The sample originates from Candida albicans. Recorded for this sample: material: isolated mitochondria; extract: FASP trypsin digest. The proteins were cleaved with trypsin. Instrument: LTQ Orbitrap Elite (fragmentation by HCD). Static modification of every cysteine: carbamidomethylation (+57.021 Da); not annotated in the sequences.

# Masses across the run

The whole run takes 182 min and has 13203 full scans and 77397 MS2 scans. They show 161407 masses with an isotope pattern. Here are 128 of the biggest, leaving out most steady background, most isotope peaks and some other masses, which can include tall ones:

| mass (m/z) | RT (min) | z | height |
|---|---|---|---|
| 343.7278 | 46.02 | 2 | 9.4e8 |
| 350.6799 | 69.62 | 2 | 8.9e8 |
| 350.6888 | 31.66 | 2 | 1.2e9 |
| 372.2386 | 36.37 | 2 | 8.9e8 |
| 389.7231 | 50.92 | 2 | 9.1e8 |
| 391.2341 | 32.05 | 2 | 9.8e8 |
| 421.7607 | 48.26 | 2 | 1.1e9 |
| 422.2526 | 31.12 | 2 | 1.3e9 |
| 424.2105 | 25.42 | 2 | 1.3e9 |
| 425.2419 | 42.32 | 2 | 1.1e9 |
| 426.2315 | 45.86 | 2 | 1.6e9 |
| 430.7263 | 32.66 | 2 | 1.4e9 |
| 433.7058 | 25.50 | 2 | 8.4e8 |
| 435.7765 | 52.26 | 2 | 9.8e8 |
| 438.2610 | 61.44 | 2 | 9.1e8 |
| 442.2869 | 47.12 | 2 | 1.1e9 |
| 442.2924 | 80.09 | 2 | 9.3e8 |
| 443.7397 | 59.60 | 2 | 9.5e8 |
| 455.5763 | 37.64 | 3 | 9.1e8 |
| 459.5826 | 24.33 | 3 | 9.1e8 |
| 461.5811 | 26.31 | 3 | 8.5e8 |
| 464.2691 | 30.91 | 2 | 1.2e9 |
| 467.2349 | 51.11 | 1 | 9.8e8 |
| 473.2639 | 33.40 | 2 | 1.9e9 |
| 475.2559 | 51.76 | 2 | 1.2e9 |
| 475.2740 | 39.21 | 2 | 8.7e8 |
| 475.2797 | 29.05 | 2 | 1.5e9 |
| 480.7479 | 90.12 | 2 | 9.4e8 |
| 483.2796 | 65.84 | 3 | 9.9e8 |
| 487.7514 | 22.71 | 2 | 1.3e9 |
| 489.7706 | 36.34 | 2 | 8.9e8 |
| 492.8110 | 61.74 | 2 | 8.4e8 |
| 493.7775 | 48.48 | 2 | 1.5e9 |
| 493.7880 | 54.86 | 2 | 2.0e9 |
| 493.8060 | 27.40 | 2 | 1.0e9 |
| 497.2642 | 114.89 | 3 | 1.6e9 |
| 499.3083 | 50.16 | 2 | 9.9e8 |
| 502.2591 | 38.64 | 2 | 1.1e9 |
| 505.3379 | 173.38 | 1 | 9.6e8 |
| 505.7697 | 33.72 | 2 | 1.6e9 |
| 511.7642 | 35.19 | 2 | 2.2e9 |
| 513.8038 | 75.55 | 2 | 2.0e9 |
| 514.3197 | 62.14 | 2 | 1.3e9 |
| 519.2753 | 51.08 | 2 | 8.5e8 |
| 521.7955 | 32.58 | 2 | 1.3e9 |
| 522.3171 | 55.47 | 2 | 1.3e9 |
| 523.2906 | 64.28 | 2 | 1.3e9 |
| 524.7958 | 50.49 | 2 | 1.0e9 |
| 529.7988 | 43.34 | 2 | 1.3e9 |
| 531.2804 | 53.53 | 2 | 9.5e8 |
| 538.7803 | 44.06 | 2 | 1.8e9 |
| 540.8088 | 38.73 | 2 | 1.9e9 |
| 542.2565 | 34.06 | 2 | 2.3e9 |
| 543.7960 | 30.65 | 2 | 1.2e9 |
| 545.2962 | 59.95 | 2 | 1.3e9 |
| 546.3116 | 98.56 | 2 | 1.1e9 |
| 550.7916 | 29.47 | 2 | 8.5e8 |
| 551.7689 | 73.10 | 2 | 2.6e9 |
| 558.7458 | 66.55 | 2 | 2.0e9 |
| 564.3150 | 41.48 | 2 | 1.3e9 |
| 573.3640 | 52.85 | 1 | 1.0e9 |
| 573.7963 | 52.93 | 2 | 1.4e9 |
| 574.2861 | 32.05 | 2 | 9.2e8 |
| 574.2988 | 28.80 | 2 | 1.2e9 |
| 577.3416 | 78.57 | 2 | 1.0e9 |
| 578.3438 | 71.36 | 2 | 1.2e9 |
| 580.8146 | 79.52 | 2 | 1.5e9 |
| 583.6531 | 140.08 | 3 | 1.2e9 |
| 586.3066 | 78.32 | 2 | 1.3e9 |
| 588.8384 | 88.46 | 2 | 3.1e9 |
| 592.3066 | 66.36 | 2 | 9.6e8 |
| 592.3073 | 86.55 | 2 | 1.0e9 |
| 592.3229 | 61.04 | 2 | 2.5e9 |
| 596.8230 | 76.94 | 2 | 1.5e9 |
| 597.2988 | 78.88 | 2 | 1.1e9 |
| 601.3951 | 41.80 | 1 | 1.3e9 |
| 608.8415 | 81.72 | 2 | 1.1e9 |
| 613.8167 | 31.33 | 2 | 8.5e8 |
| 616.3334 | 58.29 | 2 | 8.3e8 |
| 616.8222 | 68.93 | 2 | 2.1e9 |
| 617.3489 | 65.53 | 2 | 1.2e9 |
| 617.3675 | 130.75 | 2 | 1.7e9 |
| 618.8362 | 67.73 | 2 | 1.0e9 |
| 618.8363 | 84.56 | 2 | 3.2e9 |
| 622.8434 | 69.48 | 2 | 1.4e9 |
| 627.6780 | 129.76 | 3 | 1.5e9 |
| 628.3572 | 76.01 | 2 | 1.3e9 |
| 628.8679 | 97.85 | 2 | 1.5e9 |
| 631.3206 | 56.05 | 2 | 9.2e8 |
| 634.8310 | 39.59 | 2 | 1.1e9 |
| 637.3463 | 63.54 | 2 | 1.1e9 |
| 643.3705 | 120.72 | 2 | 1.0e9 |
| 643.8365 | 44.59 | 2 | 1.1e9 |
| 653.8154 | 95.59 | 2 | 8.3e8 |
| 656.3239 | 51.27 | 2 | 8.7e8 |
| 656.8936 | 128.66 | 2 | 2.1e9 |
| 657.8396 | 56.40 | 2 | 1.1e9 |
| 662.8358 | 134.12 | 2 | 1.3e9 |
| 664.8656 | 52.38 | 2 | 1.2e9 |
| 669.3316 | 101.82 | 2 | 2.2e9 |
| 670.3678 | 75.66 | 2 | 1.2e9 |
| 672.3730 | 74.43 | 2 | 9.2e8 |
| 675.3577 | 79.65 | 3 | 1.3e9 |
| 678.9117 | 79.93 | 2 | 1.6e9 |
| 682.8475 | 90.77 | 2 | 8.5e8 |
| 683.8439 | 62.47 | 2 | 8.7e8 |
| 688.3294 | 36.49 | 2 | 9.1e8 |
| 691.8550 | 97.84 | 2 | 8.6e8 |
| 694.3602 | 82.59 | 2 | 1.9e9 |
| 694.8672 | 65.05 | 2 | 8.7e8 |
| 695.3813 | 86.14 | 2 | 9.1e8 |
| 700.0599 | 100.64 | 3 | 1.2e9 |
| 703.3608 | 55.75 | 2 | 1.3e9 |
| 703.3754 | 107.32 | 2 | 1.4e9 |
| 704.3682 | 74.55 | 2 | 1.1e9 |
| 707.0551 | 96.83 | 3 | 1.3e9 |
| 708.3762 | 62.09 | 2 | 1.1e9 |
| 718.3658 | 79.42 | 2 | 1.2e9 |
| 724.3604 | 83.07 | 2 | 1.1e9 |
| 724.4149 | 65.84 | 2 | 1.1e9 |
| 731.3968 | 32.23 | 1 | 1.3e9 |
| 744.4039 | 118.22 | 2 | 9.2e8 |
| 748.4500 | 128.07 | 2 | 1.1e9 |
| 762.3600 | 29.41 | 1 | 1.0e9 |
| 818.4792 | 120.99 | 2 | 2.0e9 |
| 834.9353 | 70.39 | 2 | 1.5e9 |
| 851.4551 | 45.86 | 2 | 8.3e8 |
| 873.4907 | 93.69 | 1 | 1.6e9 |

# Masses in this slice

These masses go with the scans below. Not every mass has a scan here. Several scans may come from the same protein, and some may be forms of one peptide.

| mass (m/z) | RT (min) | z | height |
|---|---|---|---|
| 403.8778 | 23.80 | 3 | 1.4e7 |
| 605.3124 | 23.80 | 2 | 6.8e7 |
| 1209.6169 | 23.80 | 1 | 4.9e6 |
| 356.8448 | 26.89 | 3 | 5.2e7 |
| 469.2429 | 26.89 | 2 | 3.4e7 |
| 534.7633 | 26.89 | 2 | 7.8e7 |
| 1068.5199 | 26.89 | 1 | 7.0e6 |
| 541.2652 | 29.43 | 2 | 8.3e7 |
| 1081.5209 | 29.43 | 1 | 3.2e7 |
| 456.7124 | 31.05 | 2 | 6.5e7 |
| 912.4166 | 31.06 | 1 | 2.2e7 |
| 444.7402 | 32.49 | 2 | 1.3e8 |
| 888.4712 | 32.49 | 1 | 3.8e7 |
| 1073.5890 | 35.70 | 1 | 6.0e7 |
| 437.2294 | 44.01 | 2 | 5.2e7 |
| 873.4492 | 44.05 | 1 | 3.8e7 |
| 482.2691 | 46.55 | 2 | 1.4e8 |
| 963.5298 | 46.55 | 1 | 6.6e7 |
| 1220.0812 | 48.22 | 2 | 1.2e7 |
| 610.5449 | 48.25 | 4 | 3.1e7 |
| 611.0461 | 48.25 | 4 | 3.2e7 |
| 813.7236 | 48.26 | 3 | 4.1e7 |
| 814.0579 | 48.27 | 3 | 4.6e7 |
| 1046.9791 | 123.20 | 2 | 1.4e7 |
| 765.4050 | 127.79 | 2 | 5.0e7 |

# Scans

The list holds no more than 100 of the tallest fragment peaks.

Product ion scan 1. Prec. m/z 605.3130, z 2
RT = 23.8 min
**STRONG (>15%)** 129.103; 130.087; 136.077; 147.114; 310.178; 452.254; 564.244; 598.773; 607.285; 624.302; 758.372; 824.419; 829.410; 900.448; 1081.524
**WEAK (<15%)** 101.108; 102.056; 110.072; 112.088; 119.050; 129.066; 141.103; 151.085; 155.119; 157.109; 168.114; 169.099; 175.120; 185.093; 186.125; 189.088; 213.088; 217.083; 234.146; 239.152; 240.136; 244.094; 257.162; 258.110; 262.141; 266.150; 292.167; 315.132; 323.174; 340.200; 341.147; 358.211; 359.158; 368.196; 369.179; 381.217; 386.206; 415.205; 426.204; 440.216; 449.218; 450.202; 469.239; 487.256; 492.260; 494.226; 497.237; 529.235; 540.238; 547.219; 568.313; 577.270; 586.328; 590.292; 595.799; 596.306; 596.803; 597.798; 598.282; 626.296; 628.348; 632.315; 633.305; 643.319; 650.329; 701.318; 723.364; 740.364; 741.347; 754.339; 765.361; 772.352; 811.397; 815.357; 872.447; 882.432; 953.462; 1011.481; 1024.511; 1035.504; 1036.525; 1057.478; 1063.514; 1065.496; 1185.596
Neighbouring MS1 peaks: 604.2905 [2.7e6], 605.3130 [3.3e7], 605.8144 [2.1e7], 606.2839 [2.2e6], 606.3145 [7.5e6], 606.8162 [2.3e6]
Interpretation: KGAETVGDAAYK (very high, 99%)
From: Mitochondrial import inner membrane translocase subunit TIM44 (TIM44, Q5A7M2)
Ion assignments: {"101.108": "a1", "102.056": "immonium E", "129.066": "GA internal", "129.103": "y1-H2O", "130.087": "y1-NH3", "136.077": "immonium Y", "147.114": "y1", "168.114": "b2-H2O", "169.099": "b2-NH3", "186.125": "b2", "239.152": "b3-H2O", "240.136": "b3-NH3", "244.094": "GDA internal", "257.162": "b3", "258.110": "GAE internal", "292.167": "y2-H2O", "310.178": "y2", "315.132": "GDAA internal", "358.211": "a4", "359.158": "GAET internal", "368.196": "b4-H2O", "369.179": "b4-NH3", "381.217": "y3", "386.206": "b4", "415.205": "b9++", "452.254": "y4", "469.239": "b5-H2O", "487.256": "b5", "568.313": "b6-H2O", "586.328": "b6", "596.306": "precursor-H2O++", "596.803": "precursor-NH3++", "624.302": "y6", "723.364": "y7", "740.364": "b8-H2O", "741.347": "b8-NH3", "758.372": "b8", "811.397": "b9-H2O", "824.419": "y8", "829.410": "b9", "872.447": "a10", "882.432": "b10-H2O", "900.448": "b10", "953.462": "y9", "1063.514": "b11", "1081.524": "y11"}

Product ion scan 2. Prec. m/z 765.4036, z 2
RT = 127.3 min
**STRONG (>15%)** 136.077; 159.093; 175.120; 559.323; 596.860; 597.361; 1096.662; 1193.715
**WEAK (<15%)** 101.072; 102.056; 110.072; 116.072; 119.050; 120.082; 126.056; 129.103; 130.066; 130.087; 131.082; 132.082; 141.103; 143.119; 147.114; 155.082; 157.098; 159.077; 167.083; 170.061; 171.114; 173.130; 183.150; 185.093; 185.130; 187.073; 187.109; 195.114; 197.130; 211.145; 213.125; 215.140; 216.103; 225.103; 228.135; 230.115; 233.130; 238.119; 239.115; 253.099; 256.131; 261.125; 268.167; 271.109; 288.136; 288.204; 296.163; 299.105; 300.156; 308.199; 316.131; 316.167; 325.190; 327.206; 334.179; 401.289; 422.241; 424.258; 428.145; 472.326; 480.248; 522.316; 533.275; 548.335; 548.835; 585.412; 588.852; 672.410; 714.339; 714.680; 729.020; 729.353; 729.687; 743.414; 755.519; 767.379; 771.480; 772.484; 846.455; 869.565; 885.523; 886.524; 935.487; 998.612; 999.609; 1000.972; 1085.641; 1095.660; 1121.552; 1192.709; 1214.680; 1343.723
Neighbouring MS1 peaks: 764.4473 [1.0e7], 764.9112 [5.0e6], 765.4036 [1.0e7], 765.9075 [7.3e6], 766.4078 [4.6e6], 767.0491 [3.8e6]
Interpretation: WEESENGLIALIR (very high, 99%)
From: Mitochondrial import inner membrane translocase subunit TIM44 (TIM44, Q5A7M2)
Ion assignments: {"102.056": "immonium E", "159.093": "immonium W", "175.120": "y1", "288.136": "a2", "288.204": "y2", "316.131": "b2", "401.289": "y3", "472.326": "y4", "585.412": "y5", "755.519": "y7", "869.565": "y8", "998.612": "y9", "999.609": "y9 isotope", "1085.641": "y10", "1214.680": "y11", "1343.723": "y12"}

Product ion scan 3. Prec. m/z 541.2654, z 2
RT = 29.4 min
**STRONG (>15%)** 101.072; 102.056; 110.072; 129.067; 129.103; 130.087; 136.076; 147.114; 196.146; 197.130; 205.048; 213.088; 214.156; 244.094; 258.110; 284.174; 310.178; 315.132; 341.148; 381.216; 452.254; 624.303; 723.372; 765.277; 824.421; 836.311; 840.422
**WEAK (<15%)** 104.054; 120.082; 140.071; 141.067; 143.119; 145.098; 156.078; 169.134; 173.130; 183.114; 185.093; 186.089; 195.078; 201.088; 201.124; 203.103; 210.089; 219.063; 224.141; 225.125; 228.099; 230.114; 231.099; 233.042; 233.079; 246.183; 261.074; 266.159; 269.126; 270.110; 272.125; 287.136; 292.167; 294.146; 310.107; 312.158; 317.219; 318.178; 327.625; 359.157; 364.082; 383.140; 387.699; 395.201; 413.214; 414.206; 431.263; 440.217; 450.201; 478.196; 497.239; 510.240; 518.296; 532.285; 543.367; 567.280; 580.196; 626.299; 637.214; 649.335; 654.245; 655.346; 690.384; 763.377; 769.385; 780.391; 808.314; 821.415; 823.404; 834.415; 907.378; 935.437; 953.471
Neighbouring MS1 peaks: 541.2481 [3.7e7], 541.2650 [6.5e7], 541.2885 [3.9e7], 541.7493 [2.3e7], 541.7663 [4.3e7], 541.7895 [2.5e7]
Against scan 1, this peptide measures about 128.10 Da lighter. The peaks in common include that scan's y1, y2, y3, y4, y6, y7, y8 and y9. Moved by the same mass: scan 1's b3 to 129.067 (b2 here), b4 to 258.110 (b3 here), b5 to 359.157 (b4 here).
Interpretation: GAETVGDAAYK (very high, 99%)
From: Mitochondrial import inner membrane translocase subunit TIM44 (TIM44, Q5A7M2)
Ion assignments: {"101.072": "a2", "102.056": "immonium E", "129.067": "b2", "129.103": "y1-H2O", "130.087": "y1-NH3", "136.076": "immonium Y", "147.114": "y1", "173.130": "TV-CO internal", "183.114": "TV-H2O internal", "201.088": "AE internal", "201.124": "TV internal", "203.103": "ET-CO internal", "213.088": "ET-H2O internal", "230.114": "a3", "231.099": "ET internal", "244.094": "GDA internal", "258.110": "b3", "272.125": "VGD internal", "292.167": "y2-H2O", "310.178": "y2", "315.132": "GDAA internal", "341.148": "b4-H2O", "359.157": "b4", "381.216": "y3", "440.217": "b5-H2O", "452.254": "y4", "497.239": "b6-H2O", "567.280": "y5", "624.303": "y6", "723.372": "y7", "824.421": "y8", "953.471": "y9"}

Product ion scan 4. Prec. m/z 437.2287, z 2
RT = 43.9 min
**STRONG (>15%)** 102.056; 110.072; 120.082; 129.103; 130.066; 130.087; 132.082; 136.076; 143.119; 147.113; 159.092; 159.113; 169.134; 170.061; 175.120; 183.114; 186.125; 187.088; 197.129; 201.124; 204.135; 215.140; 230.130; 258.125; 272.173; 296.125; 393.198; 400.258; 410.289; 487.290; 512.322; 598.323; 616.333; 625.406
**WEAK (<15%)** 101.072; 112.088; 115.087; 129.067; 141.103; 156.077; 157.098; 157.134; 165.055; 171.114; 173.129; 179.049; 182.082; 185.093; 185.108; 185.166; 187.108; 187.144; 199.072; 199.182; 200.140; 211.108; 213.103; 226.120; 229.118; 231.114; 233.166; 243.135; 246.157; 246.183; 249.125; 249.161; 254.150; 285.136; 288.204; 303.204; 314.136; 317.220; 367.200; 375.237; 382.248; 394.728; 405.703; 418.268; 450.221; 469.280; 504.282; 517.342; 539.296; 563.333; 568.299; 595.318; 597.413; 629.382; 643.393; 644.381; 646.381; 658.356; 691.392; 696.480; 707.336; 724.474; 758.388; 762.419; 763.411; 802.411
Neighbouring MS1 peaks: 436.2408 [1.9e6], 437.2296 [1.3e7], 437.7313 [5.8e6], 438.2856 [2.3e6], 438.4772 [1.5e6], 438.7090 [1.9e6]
Interpretation: AWESPVGK (very high, 99%)
From: Mitochondrial import inner membrane translocase subunit TIM44 (TIM44, Q5A7M2)
Ion assignments: {"102.056": "immonium E", "129.103": "y1-H2O", "130.087": "y1-NH3", "147.113": "y1", "159.092": "immonium W", "186.125": "y2-H2O", "187.108": "y2-NH3", "204.135": "y2", "230.130": "a2", "254.150": "PVG internal", "258.125": "b2", "296.125": "ESP-H2O internal", "303.204": "y3", "314.136": "ESP internal", "382.248": "y4-H2O", "393.198": "y7-NH3++", "400.258": "y4", "469.280": "y5-H2O", "487.290": "y5", "598.323": "y6-H2O", "616.333": "y6", "802.411": "y7"}

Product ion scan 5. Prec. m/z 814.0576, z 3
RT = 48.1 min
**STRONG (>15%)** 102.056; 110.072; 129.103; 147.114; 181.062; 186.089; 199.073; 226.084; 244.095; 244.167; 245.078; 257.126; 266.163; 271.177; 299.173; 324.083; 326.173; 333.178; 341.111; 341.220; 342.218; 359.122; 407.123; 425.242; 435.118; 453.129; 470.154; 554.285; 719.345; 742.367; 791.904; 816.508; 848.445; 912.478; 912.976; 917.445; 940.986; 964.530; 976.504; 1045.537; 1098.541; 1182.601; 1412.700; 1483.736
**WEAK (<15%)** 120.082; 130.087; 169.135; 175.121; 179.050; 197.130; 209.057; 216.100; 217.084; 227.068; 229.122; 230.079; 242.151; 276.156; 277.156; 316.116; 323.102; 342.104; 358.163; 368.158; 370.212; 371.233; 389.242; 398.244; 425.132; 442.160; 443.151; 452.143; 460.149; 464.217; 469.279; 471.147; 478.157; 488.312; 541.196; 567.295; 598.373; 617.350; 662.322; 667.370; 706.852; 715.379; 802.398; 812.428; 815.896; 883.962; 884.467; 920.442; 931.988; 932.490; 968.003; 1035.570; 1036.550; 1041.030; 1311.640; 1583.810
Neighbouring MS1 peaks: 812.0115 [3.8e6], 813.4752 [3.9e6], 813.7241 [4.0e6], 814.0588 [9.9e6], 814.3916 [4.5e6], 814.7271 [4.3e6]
Interpretation: ENDEAGGALVATEHKPTGPTMGEK with an M+1 precursor (very high, 99%)
From: Mitochondrial import inner membrane translocase subunit TIM44 (TIM44, Q5A7M2)
Ion assignments: {"102.056": "a1", "110.072": "immonium H", "129.103": "y1-H2O", "130.087": "y1-NH3", "147.114": "y1", "186.089": "AGG internal", "216.100": "a2", "217.084": "DE-CO internal", "226.084": "b2-H2O", "227.068": "b2-NH3", "230.079": "ND internal", "242.151": "GAL internal", "244.095": "b2", "245.078": "DE internal", "257.126": "AGGA internal", "266.163": "HK internal", "276.156": "y2", "299.173": "GGAL internal", "316.116": "DEA internal", "333.178": "y3", "341.111": "b3-H2O", "341.220": "GALV internal", "359.122": "b3", "368.158": "TEH internal", "464.217": "y4", "470.154": "b4-H2O", "541.196": "b5-H2O", "662.322": "y6", "706.852": "y13++", "719.345": "y7", "742.367": "y14++", "791.904": "y15++", "848.445": "y16++", "883.962": "y17++", "884.467": "y17++ isotope", "912.478": "y18++", "912.976": "y18++ isotope", "917.445": "y9", "931.988": "y19-H2O++", "932.490": "y19-H2O++ isotope", "940.986": "y19++", "976.504": "y20++", "1041.030": "y21++", "1045.537": "y10", "1098.541": "y22++", "1182.601": "y11", "1311.640": "y12", "1412.700": "y13", "1483.736": "y14"}

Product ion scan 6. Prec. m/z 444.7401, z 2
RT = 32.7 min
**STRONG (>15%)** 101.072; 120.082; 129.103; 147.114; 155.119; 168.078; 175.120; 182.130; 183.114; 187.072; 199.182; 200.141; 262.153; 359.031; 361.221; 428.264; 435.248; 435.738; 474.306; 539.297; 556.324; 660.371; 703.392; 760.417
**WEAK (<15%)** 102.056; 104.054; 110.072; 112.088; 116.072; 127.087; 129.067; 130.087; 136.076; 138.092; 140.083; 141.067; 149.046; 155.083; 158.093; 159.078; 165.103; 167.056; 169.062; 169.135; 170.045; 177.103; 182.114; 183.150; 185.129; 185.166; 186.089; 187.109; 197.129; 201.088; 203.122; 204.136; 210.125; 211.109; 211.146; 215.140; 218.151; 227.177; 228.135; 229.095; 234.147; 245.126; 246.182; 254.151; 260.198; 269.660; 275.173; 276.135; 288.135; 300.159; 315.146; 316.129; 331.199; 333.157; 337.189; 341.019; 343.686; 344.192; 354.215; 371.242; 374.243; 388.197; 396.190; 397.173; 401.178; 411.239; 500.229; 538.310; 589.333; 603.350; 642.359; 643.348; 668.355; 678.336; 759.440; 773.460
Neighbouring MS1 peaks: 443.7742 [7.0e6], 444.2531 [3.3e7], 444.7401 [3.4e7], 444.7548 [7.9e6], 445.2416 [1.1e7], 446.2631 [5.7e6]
Interpretation: QGFQGPVR (very high, 99%)
From: Mitochondrial import inner membrane translocase subunit TIM44 (TIM44, Q5A7M2)
Ion assignments: {"101.072": "a1", "112.088": "immonium R-NH3", "120.082": "immonium F", "158.093": "a2", "168.078": "b2-H2O", "169.062": "b2-NH3", "175.120": "y1", "186.089": "b2", "254.151": "GPV internal", "315.146": "b3-H2O", "316.129": "b3-NH3", "333.157": "b3", "343.686": "y6-NH3++", "354.215": "y3-NH3", "371.242": "y3", "411.239": "y4-NH3", "428.264": "y4", "435.738": "precursor-H2O++", "500.229": "b5-H2O", "539.297": "y5-NH3", "556.324": "y5", "703.392": "y6", "760.417": "y7"}
Probable second peptide in the scan: QVGELVSR (2+, m/z 444.25): b2 228.135, y2 262.153, y3 361.221, y4 474.306, y5 603.350, y6 660.371, y7 759.440

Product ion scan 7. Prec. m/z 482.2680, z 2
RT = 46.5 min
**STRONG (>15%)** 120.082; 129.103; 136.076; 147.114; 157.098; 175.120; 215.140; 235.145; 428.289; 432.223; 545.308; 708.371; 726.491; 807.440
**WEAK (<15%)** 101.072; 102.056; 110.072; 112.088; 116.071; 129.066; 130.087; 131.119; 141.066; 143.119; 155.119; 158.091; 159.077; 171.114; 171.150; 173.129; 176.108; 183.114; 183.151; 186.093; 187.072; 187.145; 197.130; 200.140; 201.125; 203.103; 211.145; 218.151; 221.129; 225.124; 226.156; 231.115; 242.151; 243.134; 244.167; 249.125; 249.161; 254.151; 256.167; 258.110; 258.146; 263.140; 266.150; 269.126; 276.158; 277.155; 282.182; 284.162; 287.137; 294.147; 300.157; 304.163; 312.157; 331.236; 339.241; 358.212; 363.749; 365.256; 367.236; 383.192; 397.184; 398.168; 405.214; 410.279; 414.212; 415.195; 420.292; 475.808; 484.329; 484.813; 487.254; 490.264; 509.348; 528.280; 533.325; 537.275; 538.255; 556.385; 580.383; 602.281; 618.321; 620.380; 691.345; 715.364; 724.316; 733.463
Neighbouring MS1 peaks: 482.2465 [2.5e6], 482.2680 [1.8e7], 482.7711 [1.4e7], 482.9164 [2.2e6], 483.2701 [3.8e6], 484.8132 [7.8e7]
Interpretation: GVVYLQER (very high, 99%)
From: Mitochondrial import inner membrane translocase subunit TIM44 (TIM44, Q5A7M2)
Ion assignments: {"101.072": "immonium Q", "102.056": "immonium E", "112.088": "immonium R-NH3", "129.103": "a2", "136.076": "immonium Y", "157.098": "b2", "158.091": "y1-NH3", "175.120": "y1", "235.145": "VY-CO internal", "242.151": "LQ internal", "249.161": "YL-CO internal", "256.167": "b3", "258.110": "QE internal", "263.140": "VY internal", "277.155": "YL internal", "287.137": "y2-NH3", "304.163": "y2", "405.214": "YLQ internal", "414.212": "y3-H2O", "415.195": "y3-NH3", "432.223": "y3", "528.280": "y4-NH3", "545.308": "y4", "691.345": "y5-NH3", "708.371": "y5", "807.440": "y6"}

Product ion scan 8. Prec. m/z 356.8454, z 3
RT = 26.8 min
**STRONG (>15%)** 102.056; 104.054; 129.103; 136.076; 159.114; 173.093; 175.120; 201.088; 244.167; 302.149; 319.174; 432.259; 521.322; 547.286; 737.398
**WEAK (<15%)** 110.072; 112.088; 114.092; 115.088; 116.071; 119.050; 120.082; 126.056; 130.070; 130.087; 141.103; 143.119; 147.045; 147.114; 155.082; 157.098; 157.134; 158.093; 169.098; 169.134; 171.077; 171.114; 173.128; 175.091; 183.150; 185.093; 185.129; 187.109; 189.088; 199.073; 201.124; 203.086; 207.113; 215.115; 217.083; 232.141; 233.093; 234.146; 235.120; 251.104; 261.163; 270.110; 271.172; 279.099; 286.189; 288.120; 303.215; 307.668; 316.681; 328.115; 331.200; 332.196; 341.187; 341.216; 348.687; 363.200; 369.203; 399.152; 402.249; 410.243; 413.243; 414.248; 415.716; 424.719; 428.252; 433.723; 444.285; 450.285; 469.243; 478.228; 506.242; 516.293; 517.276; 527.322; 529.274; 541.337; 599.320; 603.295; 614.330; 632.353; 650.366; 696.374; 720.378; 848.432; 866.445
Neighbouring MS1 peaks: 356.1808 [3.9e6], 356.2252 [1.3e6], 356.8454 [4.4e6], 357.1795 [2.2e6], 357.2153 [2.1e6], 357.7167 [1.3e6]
Interpretation: MAESEAFKR (very high, 99%)
From: Mitochondrial import inner membrane translocase subunit TIM44 (TIM44, Q5A7M2)
Ion assignments: {"102.056": "immonium E", "104.054": "immonium M", "112.088": "immonium R-NH3", "120.082": "immonium F", "158.093": "y1-NH3", "175.091": "a2", "175.120": "y1", "203.086": "b2", "261.163": "y4++", "270.110": "AES-H2O internal", "286.189": "y2-NH3", "288.120": "AES internal", "303.215": "y2", "316.681": "y5-H2O++", "369.203": "y6++", "424.719": "y7-H2O++", "433.723": "y7++", "450.285": "y3", "469.243": "y8++", "521.322": "y4", "632.353": "y5-H2O", "650.366": "y5", "720.378": "y6-NH3", "737.398": "y6", "848.432": "y7-H2O", "866.445": "y7"}

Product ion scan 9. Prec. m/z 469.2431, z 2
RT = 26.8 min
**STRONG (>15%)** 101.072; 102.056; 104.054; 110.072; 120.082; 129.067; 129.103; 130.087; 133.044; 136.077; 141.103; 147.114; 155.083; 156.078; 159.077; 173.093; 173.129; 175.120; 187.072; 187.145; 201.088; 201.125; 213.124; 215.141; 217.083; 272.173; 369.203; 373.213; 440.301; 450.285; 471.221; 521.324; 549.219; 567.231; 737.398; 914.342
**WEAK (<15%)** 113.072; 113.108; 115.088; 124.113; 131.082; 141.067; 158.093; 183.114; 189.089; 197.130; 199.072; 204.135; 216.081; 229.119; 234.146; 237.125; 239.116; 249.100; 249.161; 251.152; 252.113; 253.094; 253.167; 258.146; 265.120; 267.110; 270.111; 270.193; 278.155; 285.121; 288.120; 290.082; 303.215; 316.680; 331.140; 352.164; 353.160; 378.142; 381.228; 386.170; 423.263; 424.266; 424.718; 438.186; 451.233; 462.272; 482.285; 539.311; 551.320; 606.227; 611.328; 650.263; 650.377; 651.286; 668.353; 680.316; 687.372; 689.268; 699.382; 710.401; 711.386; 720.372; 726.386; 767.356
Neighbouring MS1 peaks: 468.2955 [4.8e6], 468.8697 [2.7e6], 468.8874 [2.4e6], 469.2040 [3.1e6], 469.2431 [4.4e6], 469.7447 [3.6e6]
Relative to scan 8, this peptide measures about 131.04 Da lighter. The two peak together, so the shorter may have broken off the longer in the ion source. Recurring here: scan 8's y1, y2, y3, y4, y6 and y6++.
Interpretation: AESEAFKR (very high, 99%)
From: Mitochondrial import inner membrane translocase subunit TIM44 (TIM44, Q5A7M2)
Ion assignments: {"102.056": "immonium E", "120.082": "immonium F", "158.093": "y1-NH3", "173.093": "a2", "175.120": "y1", "201.088": "b2", "270.111": "b3-H2O", "288.120": "b3", "303.215": "y2", "316.680": "y5-H2O++", "369.203": "y6++", "424.718": "y7-H2O++", "450.285": "y3", "521.324": "y4", "720.372": "y6-NH3", "737.398": "y6"}

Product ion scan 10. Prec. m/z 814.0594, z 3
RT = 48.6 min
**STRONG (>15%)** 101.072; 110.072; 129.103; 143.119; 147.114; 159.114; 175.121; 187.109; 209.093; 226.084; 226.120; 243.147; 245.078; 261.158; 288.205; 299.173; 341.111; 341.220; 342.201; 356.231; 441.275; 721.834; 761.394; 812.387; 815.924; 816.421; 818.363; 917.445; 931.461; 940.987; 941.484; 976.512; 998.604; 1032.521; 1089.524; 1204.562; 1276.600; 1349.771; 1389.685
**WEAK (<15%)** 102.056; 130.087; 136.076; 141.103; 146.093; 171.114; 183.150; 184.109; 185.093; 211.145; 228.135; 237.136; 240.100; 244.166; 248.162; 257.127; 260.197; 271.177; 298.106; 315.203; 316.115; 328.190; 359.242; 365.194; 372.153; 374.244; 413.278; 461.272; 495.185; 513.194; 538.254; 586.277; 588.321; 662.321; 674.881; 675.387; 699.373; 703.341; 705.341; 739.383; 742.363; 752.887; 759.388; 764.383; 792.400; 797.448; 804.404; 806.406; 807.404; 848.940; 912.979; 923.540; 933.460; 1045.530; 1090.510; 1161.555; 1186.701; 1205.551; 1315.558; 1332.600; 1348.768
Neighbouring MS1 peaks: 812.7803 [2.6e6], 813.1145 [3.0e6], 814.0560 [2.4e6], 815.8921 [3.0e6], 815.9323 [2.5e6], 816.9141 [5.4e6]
Interpretation: ENDEAGGALVATEHKPTGPTMGEK with an M+1 precursor (high, 90%)
From: Mitochondrial import inner membrane translocase subunit TIM44 (TIM44, Q5A7M2)
Ion assignments: {"102.056": "a1", "110.072": "immonium H", "129.103": "y1-H2O", "130.087": "y1-NH3", "147.114": "y1", "226.084": "b2-H2O", "341.111": "b3-H2O", "662.321": "y6", "742.363": "y14++", "917.445": "y9", "940.987": "y19++", "941.484": "y19++ isotope", "976.512": "y20++", "1032.521": "y21-NH3++", "1045.530": "y10", "1089.524": "y22-H2O++"}

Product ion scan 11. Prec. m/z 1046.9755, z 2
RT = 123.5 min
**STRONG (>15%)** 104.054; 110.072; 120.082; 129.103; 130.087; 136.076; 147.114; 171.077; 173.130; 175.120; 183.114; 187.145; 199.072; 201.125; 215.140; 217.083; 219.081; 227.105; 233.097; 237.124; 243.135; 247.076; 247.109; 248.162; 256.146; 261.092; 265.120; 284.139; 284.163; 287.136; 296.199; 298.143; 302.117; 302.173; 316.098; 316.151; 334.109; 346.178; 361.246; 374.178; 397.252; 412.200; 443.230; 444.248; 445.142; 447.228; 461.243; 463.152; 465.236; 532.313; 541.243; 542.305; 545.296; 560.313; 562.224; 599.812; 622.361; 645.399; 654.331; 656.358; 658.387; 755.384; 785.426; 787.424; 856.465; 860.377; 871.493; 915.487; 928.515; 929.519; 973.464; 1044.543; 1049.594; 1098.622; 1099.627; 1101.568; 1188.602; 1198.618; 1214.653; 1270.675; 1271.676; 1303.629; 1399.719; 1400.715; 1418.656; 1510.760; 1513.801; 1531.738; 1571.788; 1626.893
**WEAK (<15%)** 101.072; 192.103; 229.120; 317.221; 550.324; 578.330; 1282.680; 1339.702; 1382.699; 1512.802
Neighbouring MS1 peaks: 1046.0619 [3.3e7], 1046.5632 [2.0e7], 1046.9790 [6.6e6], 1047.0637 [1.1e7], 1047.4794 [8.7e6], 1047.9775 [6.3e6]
Interpretation: DMSEVIDDGSSTAYGGFLTK (very high, 99%)
From: Mitochondrial import inner membrane translocase subunit TIM44 (TIM44, Q5A7M2)
Ion assignments: {"104.054": "immonium M", "120.082": "immonium F", "129.103": "y1-H2O", "130.087": "y1-NH3", "136.076": "immonium Y", "147.114": "y1", "219.081": "a2", "247.076": "b2", "248.162": "y2", "298.143": "SEV-H2O internal", "316.098": "b3-H2O", "316.151": "SEV internal", "334.109": "b3", "361.246": "y3", "445.142": "b4-H2O", "463.152": "b4", "562.224": "b5", "622.361": "y6", "785.426": "y7", "856.465": "y8", "1044.543": "y10", "1188.602": "y12", "1303.629": "y13", "1418.656": "y14", "1531.738": "y15"}
Probable second peptide in the scan: YTVTLIEGDGIGPEISQAVK (2+, m/z 1045.56): b2 265.120, y3 317.221, b4 465.236, y5 532.313, y6 645.399, y8 871.493, y9 928.515, y11 1098.622, y13 1270.675, y14 1399.719, y15 1512.802

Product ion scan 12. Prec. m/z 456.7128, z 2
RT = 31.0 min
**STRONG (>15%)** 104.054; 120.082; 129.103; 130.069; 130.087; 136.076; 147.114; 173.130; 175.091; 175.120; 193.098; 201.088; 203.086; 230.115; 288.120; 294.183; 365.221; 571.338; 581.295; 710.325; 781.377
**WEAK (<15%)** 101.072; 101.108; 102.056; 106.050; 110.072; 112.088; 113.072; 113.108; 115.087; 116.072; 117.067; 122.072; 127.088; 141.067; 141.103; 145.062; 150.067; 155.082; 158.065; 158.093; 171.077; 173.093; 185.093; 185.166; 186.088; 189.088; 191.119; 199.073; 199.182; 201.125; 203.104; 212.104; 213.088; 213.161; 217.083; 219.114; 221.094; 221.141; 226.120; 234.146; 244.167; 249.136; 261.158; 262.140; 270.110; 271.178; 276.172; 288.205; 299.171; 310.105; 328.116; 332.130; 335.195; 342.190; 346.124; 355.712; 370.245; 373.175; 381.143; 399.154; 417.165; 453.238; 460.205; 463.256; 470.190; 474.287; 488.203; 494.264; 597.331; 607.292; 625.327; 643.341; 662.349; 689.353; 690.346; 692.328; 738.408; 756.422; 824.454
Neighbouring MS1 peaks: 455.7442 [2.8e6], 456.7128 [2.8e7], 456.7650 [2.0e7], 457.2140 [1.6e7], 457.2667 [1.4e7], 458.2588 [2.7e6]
Compared with scan 8, this peptide measures about 156.10 Da lighter. Recurring here: that scan's b2. Shifted by that mass: that scan's y2 to 147.114 (y1 here), y3 to 294.183 (y2 here), y4 to 365.221 (y3 here), y5 to 494.264 (y4 here), y6 to 581.295 (y5 here).
Interpretation: MAESEAFK (very high, 99%)
From: Mitochondrial import inner membrane translocase subunit TIM44 (TIM44, Q5A7M2)
Ion assignments: {"101.108": "immonium K", "102.056": "immonium E", "104.054": "immonium M", "120.082": "immonium F", "129.103": "y1-H2O", "130.087": "y1-NH3", "147.114": "y1", "173.093": "AE-CO internal", "175.091": "a2", "189.088": "ES-CO internal", "191.119": "AF-CO internal", "199.073": "ES-H2O internal", "201.088": "AE internal", "203.086": "b2", "217.083": "ES internal", "219.114": "AF internal", "270.110": "AES-H2O internal", "276.172": "y2-H2O", "288.120": "AES internal", "294.183": "y2", "328.116": "ESE-H2O internal", "332.130": "b3", "346.124": "ESE internal", "365.221": "y3", "417.165": "AESE internal", "494.264": "y4", "581.295": "y5", "692.328": "y6-H2O", "781.377": "y7"}
Probable second peptide in the scan: ANRPWLR (2+, m/z 456.76): y1 175.120, b2 186.088, y2 288.205, b3 342.190, y3 474.287, y4 571.338, b5 625.327, b6 738.408

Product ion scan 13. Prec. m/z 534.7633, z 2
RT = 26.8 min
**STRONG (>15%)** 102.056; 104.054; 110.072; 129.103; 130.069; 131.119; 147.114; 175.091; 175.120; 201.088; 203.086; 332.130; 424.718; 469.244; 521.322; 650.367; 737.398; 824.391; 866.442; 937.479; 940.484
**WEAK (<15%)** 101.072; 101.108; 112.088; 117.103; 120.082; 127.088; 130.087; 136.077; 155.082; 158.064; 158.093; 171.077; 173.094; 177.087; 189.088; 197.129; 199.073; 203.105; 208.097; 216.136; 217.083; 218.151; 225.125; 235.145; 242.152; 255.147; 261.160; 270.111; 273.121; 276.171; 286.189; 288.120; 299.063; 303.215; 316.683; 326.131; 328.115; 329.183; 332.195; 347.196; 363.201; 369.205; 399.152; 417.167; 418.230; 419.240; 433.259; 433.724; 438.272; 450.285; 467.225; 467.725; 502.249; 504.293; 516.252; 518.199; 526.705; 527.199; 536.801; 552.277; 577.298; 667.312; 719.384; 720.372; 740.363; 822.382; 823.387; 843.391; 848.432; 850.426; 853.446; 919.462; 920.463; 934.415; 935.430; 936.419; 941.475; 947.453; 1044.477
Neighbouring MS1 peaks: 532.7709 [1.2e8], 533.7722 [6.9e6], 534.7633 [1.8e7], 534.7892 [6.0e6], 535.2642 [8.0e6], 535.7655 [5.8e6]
Same neutral mass as scan 8, at another charge and at about the same time. Recurring here: scan 8's y3, y4, y5, y6, y6++, y7, y7++ and y8++.
Interpretation: MAESEAFKR (very high, 99%)
From: Mitochondrial import inner membrane translocase subunit TIM44 (TIM44, Q5A7M2)
Ion assignments: {"101.108": "immonium K", "102.056": "immonium E", "104.054": "immonium M", "112.088": "immonium R-NH3", "120.082": "immonium F", "158.093": "y1-NH3", "173.094": "AE-CO internal", "175.091": "a2", "175.120": "y1", "189.088": "ES-CO internal", "199.073": "ES-H2O internal", "201.088": "AE internal", "203.086": "b2", "217.083": "ES internal", "270.111": "AES-H2O internal", "276.171": "FK internal", "286.189": "y2-NH3", "288.120": "AES internal", "303.215": "y2", "316.683": "y5-H2O++", "332.130": "b3", "369.205": "y6++", "417.167": "AESE internal", "424.718": "y7-H2O++", "433.259": "y3-NH3", "433.724": "y7++", "450.285": "y3", "469.244": "y8++", "504.293": "y4-NH3", "521.322": "y4", "650.367": "y5", "719.384": "y6-H2O", "720.372": "y6-NH3", "737.398": "y6", "848.432": "y7-H2O", "866.442": "y7", "919.462": "y8-H2O", "920.463": "y8-H2O isotope", "937.479": "y8"}

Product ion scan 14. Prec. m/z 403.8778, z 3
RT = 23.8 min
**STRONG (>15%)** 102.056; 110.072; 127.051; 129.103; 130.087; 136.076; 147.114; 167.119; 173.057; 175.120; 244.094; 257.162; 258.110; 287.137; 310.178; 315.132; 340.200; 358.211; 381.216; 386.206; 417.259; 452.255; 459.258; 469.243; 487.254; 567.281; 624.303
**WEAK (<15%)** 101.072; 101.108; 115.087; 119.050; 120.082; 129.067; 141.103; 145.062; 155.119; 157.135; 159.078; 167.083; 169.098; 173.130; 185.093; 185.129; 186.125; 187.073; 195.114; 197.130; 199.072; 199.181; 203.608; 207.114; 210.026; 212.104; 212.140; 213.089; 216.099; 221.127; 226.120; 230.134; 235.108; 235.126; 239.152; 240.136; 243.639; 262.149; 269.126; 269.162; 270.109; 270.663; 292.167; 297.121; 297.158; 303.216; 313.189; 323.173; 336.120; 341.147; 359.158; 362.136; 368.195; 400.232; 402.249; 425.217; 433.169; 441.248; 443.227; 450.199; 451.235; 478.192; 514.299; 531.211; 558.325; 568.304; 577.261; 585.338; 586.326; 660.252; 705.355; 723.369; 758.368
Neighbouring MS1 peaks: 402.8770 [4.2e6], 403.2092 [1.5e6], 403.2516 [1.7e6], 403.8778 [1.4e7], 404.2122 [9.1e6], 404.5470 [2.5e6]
The same neutral mass as scan 1, at another charge and at about the same time. Recurring here: that scan's b6, b8, y1, y2, y3, y4, y6 and y7.
Interpretation: KGAETVGDAAYK (very high, 99%)
From: Mitochondrial import inner membrane translocase subunit TIM44 (TIM44, Q5A7M2)
Ion assignments: {"101.072": "GA-CO internal", "101.108": "a1", "102.056": "immonium E", "120.082": "b3-H2O++", "129.067": "GA internal", "129.103": "y1-H2O", "130.087": "y1-NH3", "136.076": "immonium Y", "145.062": "GD-CO internal", "147.114": "y1", "159.078": "DA-CO internal", "169.098": "b2-NH3", "173.057": "GD internal", "185.093": "b4-NH3++", "186.125": "b2", "187.073": "DA internal", "207.114": "AY-CO internal", "235.108": "AY internal", "235.126": "b5-H2O++", "239.152": "b3-H2O", "240.136": "b3-NH3", "244.094": "GDA internal", "257.162": "b3", "258.110": "GAE internal", "292.167": "y2-H2O", "310.178": "y2", "315.132": "GDAA internal", "358.211": "a4", "359.158": "GAET internal", "368.195": "b4-H2O", "381.216": "y3", "386.206": "b4", "452.255": "y4", "459.258": "a5", "469.243": "b5-H2O", "487.254": "b5", "558.325": "a6", "567.281": "y5", "586.326": "b6", "624.303": "y6", "705.355": "y7-H2O", "723.369": "y7", "758.368": "b8"}

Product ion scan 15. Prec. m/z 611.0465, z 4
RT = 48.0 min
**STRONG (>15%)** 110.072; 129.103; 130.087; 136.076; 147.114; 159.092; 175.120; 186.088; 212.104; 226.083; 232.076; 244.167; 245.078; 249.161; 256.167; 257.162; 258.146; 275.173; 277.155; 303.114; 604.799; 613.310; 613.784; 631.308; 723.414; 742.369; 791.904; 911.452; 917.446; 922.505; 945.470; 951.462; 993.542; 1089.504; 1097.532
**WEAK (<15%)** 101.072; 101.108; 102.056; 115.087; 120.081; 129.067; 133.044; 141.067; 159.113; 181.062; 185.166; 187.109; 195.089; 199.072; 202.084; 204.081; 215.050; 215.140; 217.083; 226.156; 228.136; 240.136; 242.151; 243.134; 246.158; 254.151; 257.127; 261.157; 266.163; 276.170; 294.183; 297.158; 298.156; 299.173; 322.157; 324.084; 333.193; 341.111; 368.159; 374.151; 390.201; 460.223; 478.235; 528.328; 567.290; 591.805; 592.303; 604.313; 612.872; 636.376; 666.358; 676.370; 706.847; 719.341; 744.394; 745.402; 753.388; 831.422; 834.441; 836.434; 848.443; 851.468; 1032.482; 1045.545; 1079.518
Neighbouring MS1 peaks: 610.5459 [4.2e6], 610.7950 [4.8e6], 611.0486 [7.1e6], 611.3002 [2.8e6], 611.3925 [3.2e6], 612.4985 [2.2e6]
Interpretation: ENDEAGGALVATEHKPTGPTMGEK with an M+2 precursor (high, 90%)
From: Mitochondrial import inner membrane translocase subunit TIM44 (TIM44, Q5A7M2)
Ion assignments: {"101.108": "immonium K", "102.056": "a1", "110.072": "immonium H", "129.103": "y1-H2O", "130.087": "y1-NH3", "147.114": "y1", "226.083": "b2-H2O", "258.146": "y2-H2O", "341.111": "b3-H2O", "591.805": "y11++", "592.303": "y11++ isotope", "706.847": "y13++", "719.341": "y7", "742.369": "y14++", "791.904": "y15++", "848.443": "y16++", "917.446": "y9", "1045.545": "y10"}

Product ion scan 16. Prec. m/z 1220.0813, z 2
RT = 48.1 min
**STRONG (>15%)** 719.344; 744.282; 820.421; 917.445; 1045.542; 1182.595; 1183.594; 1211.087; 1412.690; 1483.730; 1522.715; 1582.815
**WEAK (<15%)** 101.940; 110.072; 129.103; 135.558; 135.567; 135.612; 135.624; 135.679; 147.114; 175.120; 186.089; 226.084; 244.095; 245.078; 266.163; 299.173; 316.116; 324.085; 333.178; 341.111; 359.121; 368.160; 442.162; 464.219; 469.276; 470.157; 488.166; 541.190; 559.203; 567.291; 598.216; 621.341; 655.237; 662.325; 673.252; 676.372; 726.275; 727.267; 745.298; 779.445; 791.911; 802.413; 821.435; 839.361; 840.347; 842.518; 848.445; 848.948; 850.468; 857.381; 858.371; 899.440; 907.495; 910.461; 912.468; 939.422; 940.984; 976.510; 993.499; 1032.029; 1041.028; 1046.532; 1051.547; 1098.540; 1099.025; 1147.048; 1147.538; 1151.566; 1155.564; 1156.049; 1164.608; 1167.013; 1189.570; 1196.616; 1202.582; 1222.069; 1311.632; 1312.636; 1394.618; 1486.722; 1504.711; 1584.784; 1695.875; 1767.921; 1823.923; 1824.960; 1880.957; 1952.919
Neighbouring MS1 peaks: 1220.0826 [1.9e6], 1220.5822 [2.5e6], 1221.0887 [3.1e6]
Interpretation: ENDEAGGALVATEHKPTGPTMGEK (very high, 99%)
From: Mitochondrial import inner membrane translocase subunit TIM44 (TIM44, Q5A7M2)
Ion assignments: {"110.072": "immonium H", "129.103": "y1-H2O", "147.114": "y1", "186.089": "AGG internal", "226.084": "b2-H2O", "244.095": "b2", "245.078": "DE internal", "266.163": "HK internal", "299.173": "GGAL internal", "316.116": "DEA internal", "333.178": "y3", "341.111": "b3-H2O", "359.121": "b3", "368.160": "TEH internal", "464.219": "y4", "470.157": "b4-H2O", "488.166": "b4", "541.190": "b5-H2O", "559.203": "b5", "598.216": "b6-H2O", "655.237": "b7-H2O", "662.325": "y6", "673.252": "b7", "719.344": "y7", "726.275": "b8-H2O", "744.282": "b8", "791.911": "y15++", "839.361": "b9-H2O", "840.347": "b9-NH3", "848.445": "y16++", "848.948": "y16++ isotope", "899.440": "y9-H2O", "912.468": "y18++", "917.445": "y9", "939.422": "b10-NH3", "940.984": "y19++", "976.510": "y20++", "1032.029": "y21-H2O++", "1041.028": "y21++", "1045.542": "y10", "1098.540": "y22++", "1147.048": "y23-NH3++", "1155.564": "y23++", "1182.595": "y11", "1183.594": "y11 isotope", "1211.087": "precursor-H2O++", "1311.632": "y12", "1312.636": "y12 isotope", "1394.618": "b14", "1412.690": "y13", "1483.730": "y14", "1504.711": "b15-H2O", "1522.715": "b15", "1582.815": "y15", "1695.875": "y16", "1823.923": "y18", "1880.957": "y19"}

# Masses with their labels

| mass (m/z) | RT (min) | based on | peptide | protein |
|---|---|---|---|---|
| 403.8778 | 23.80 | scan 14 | KGAETVGDAAYK | TIM44 |
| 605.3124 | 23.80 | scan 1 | KGAETVGDAAYK | TIM44 |
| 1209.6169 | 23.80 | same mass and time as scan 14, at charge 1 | KGAETVGDAAYK | TIM44 |
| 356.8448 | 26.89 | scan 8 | MAESEAFKR | TIM44 |
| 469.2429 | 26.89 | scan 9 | AESEAFKR | TIM44 |
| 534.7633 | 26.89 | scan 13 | MAESEAFKR | TIM44 |
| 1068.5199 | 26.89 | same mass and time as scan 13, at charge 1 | MAESEAFKR | TIM44 |
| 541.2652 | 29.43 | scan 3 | GAETVGDAAYK | TIM44 |
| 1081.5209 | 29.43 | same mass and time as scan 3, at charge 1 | GAETVGDAAYK | TIM44 |
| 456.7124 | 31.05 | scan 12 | MAESEAFK | TIM44 |
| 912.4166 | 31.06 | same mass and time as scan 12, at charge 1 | MAESEAFK | TIM44 |
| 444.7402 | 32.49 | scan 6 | QGFQGPVR | TIM44 |
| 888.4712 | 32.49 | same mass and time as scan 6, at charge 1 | QGFQGPVR | TIM44 |
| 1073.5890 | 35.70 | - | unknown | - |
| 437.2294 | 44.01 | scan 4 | AWESPVGK | TIM44 |
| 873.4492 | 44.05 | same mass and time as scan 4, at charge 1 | AWESPVGK | TIM44 |
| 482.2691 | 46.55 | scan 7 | GVVYLQER | TIM44 |
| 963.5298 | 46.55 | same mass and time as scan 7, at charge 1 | GVVYLQER | TIM44 |
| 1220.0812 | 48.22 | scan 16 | ENDEAGGALVATEHKPTGPTMGEK | TIM44 |
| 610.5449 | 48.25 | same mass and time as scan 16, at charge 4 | ENDEAGGALVATEHKPTGPTMGEK | TIM44 |
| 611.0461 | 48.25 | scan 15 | ENDEAGGALVATEHKPTGPTMGEK with an M+2 precursor | TIM44 |
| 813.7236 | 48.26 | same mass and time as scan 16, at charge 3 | ENDEAGGALVATEHKPTGPTMGEK | TIM44 |
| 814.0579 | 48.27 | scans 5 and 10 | ENDEAGGALVATEHKPTGPTMGEK with an M+1 precursor | TIM44 |
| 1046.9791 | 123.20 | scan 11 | DMSEVIDDGSSTAYGGFLTK | TIM44 |
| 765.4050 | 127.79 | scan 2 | WEESENGLIALIR | TIM44 |

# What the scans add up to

- Scans 1, 2, 3, 4, 5, 6, 7, 8, 9, 10, 11, 12, 13, 14, 15 and 16: 11 peptides of Mitochondrial import inner membrane translocase subunit TIM44 (TIM44, Q5A7M2). These scans cover residues 72-80, 101-120, 148-167, 184-215 and 228-248 of its 424 residues.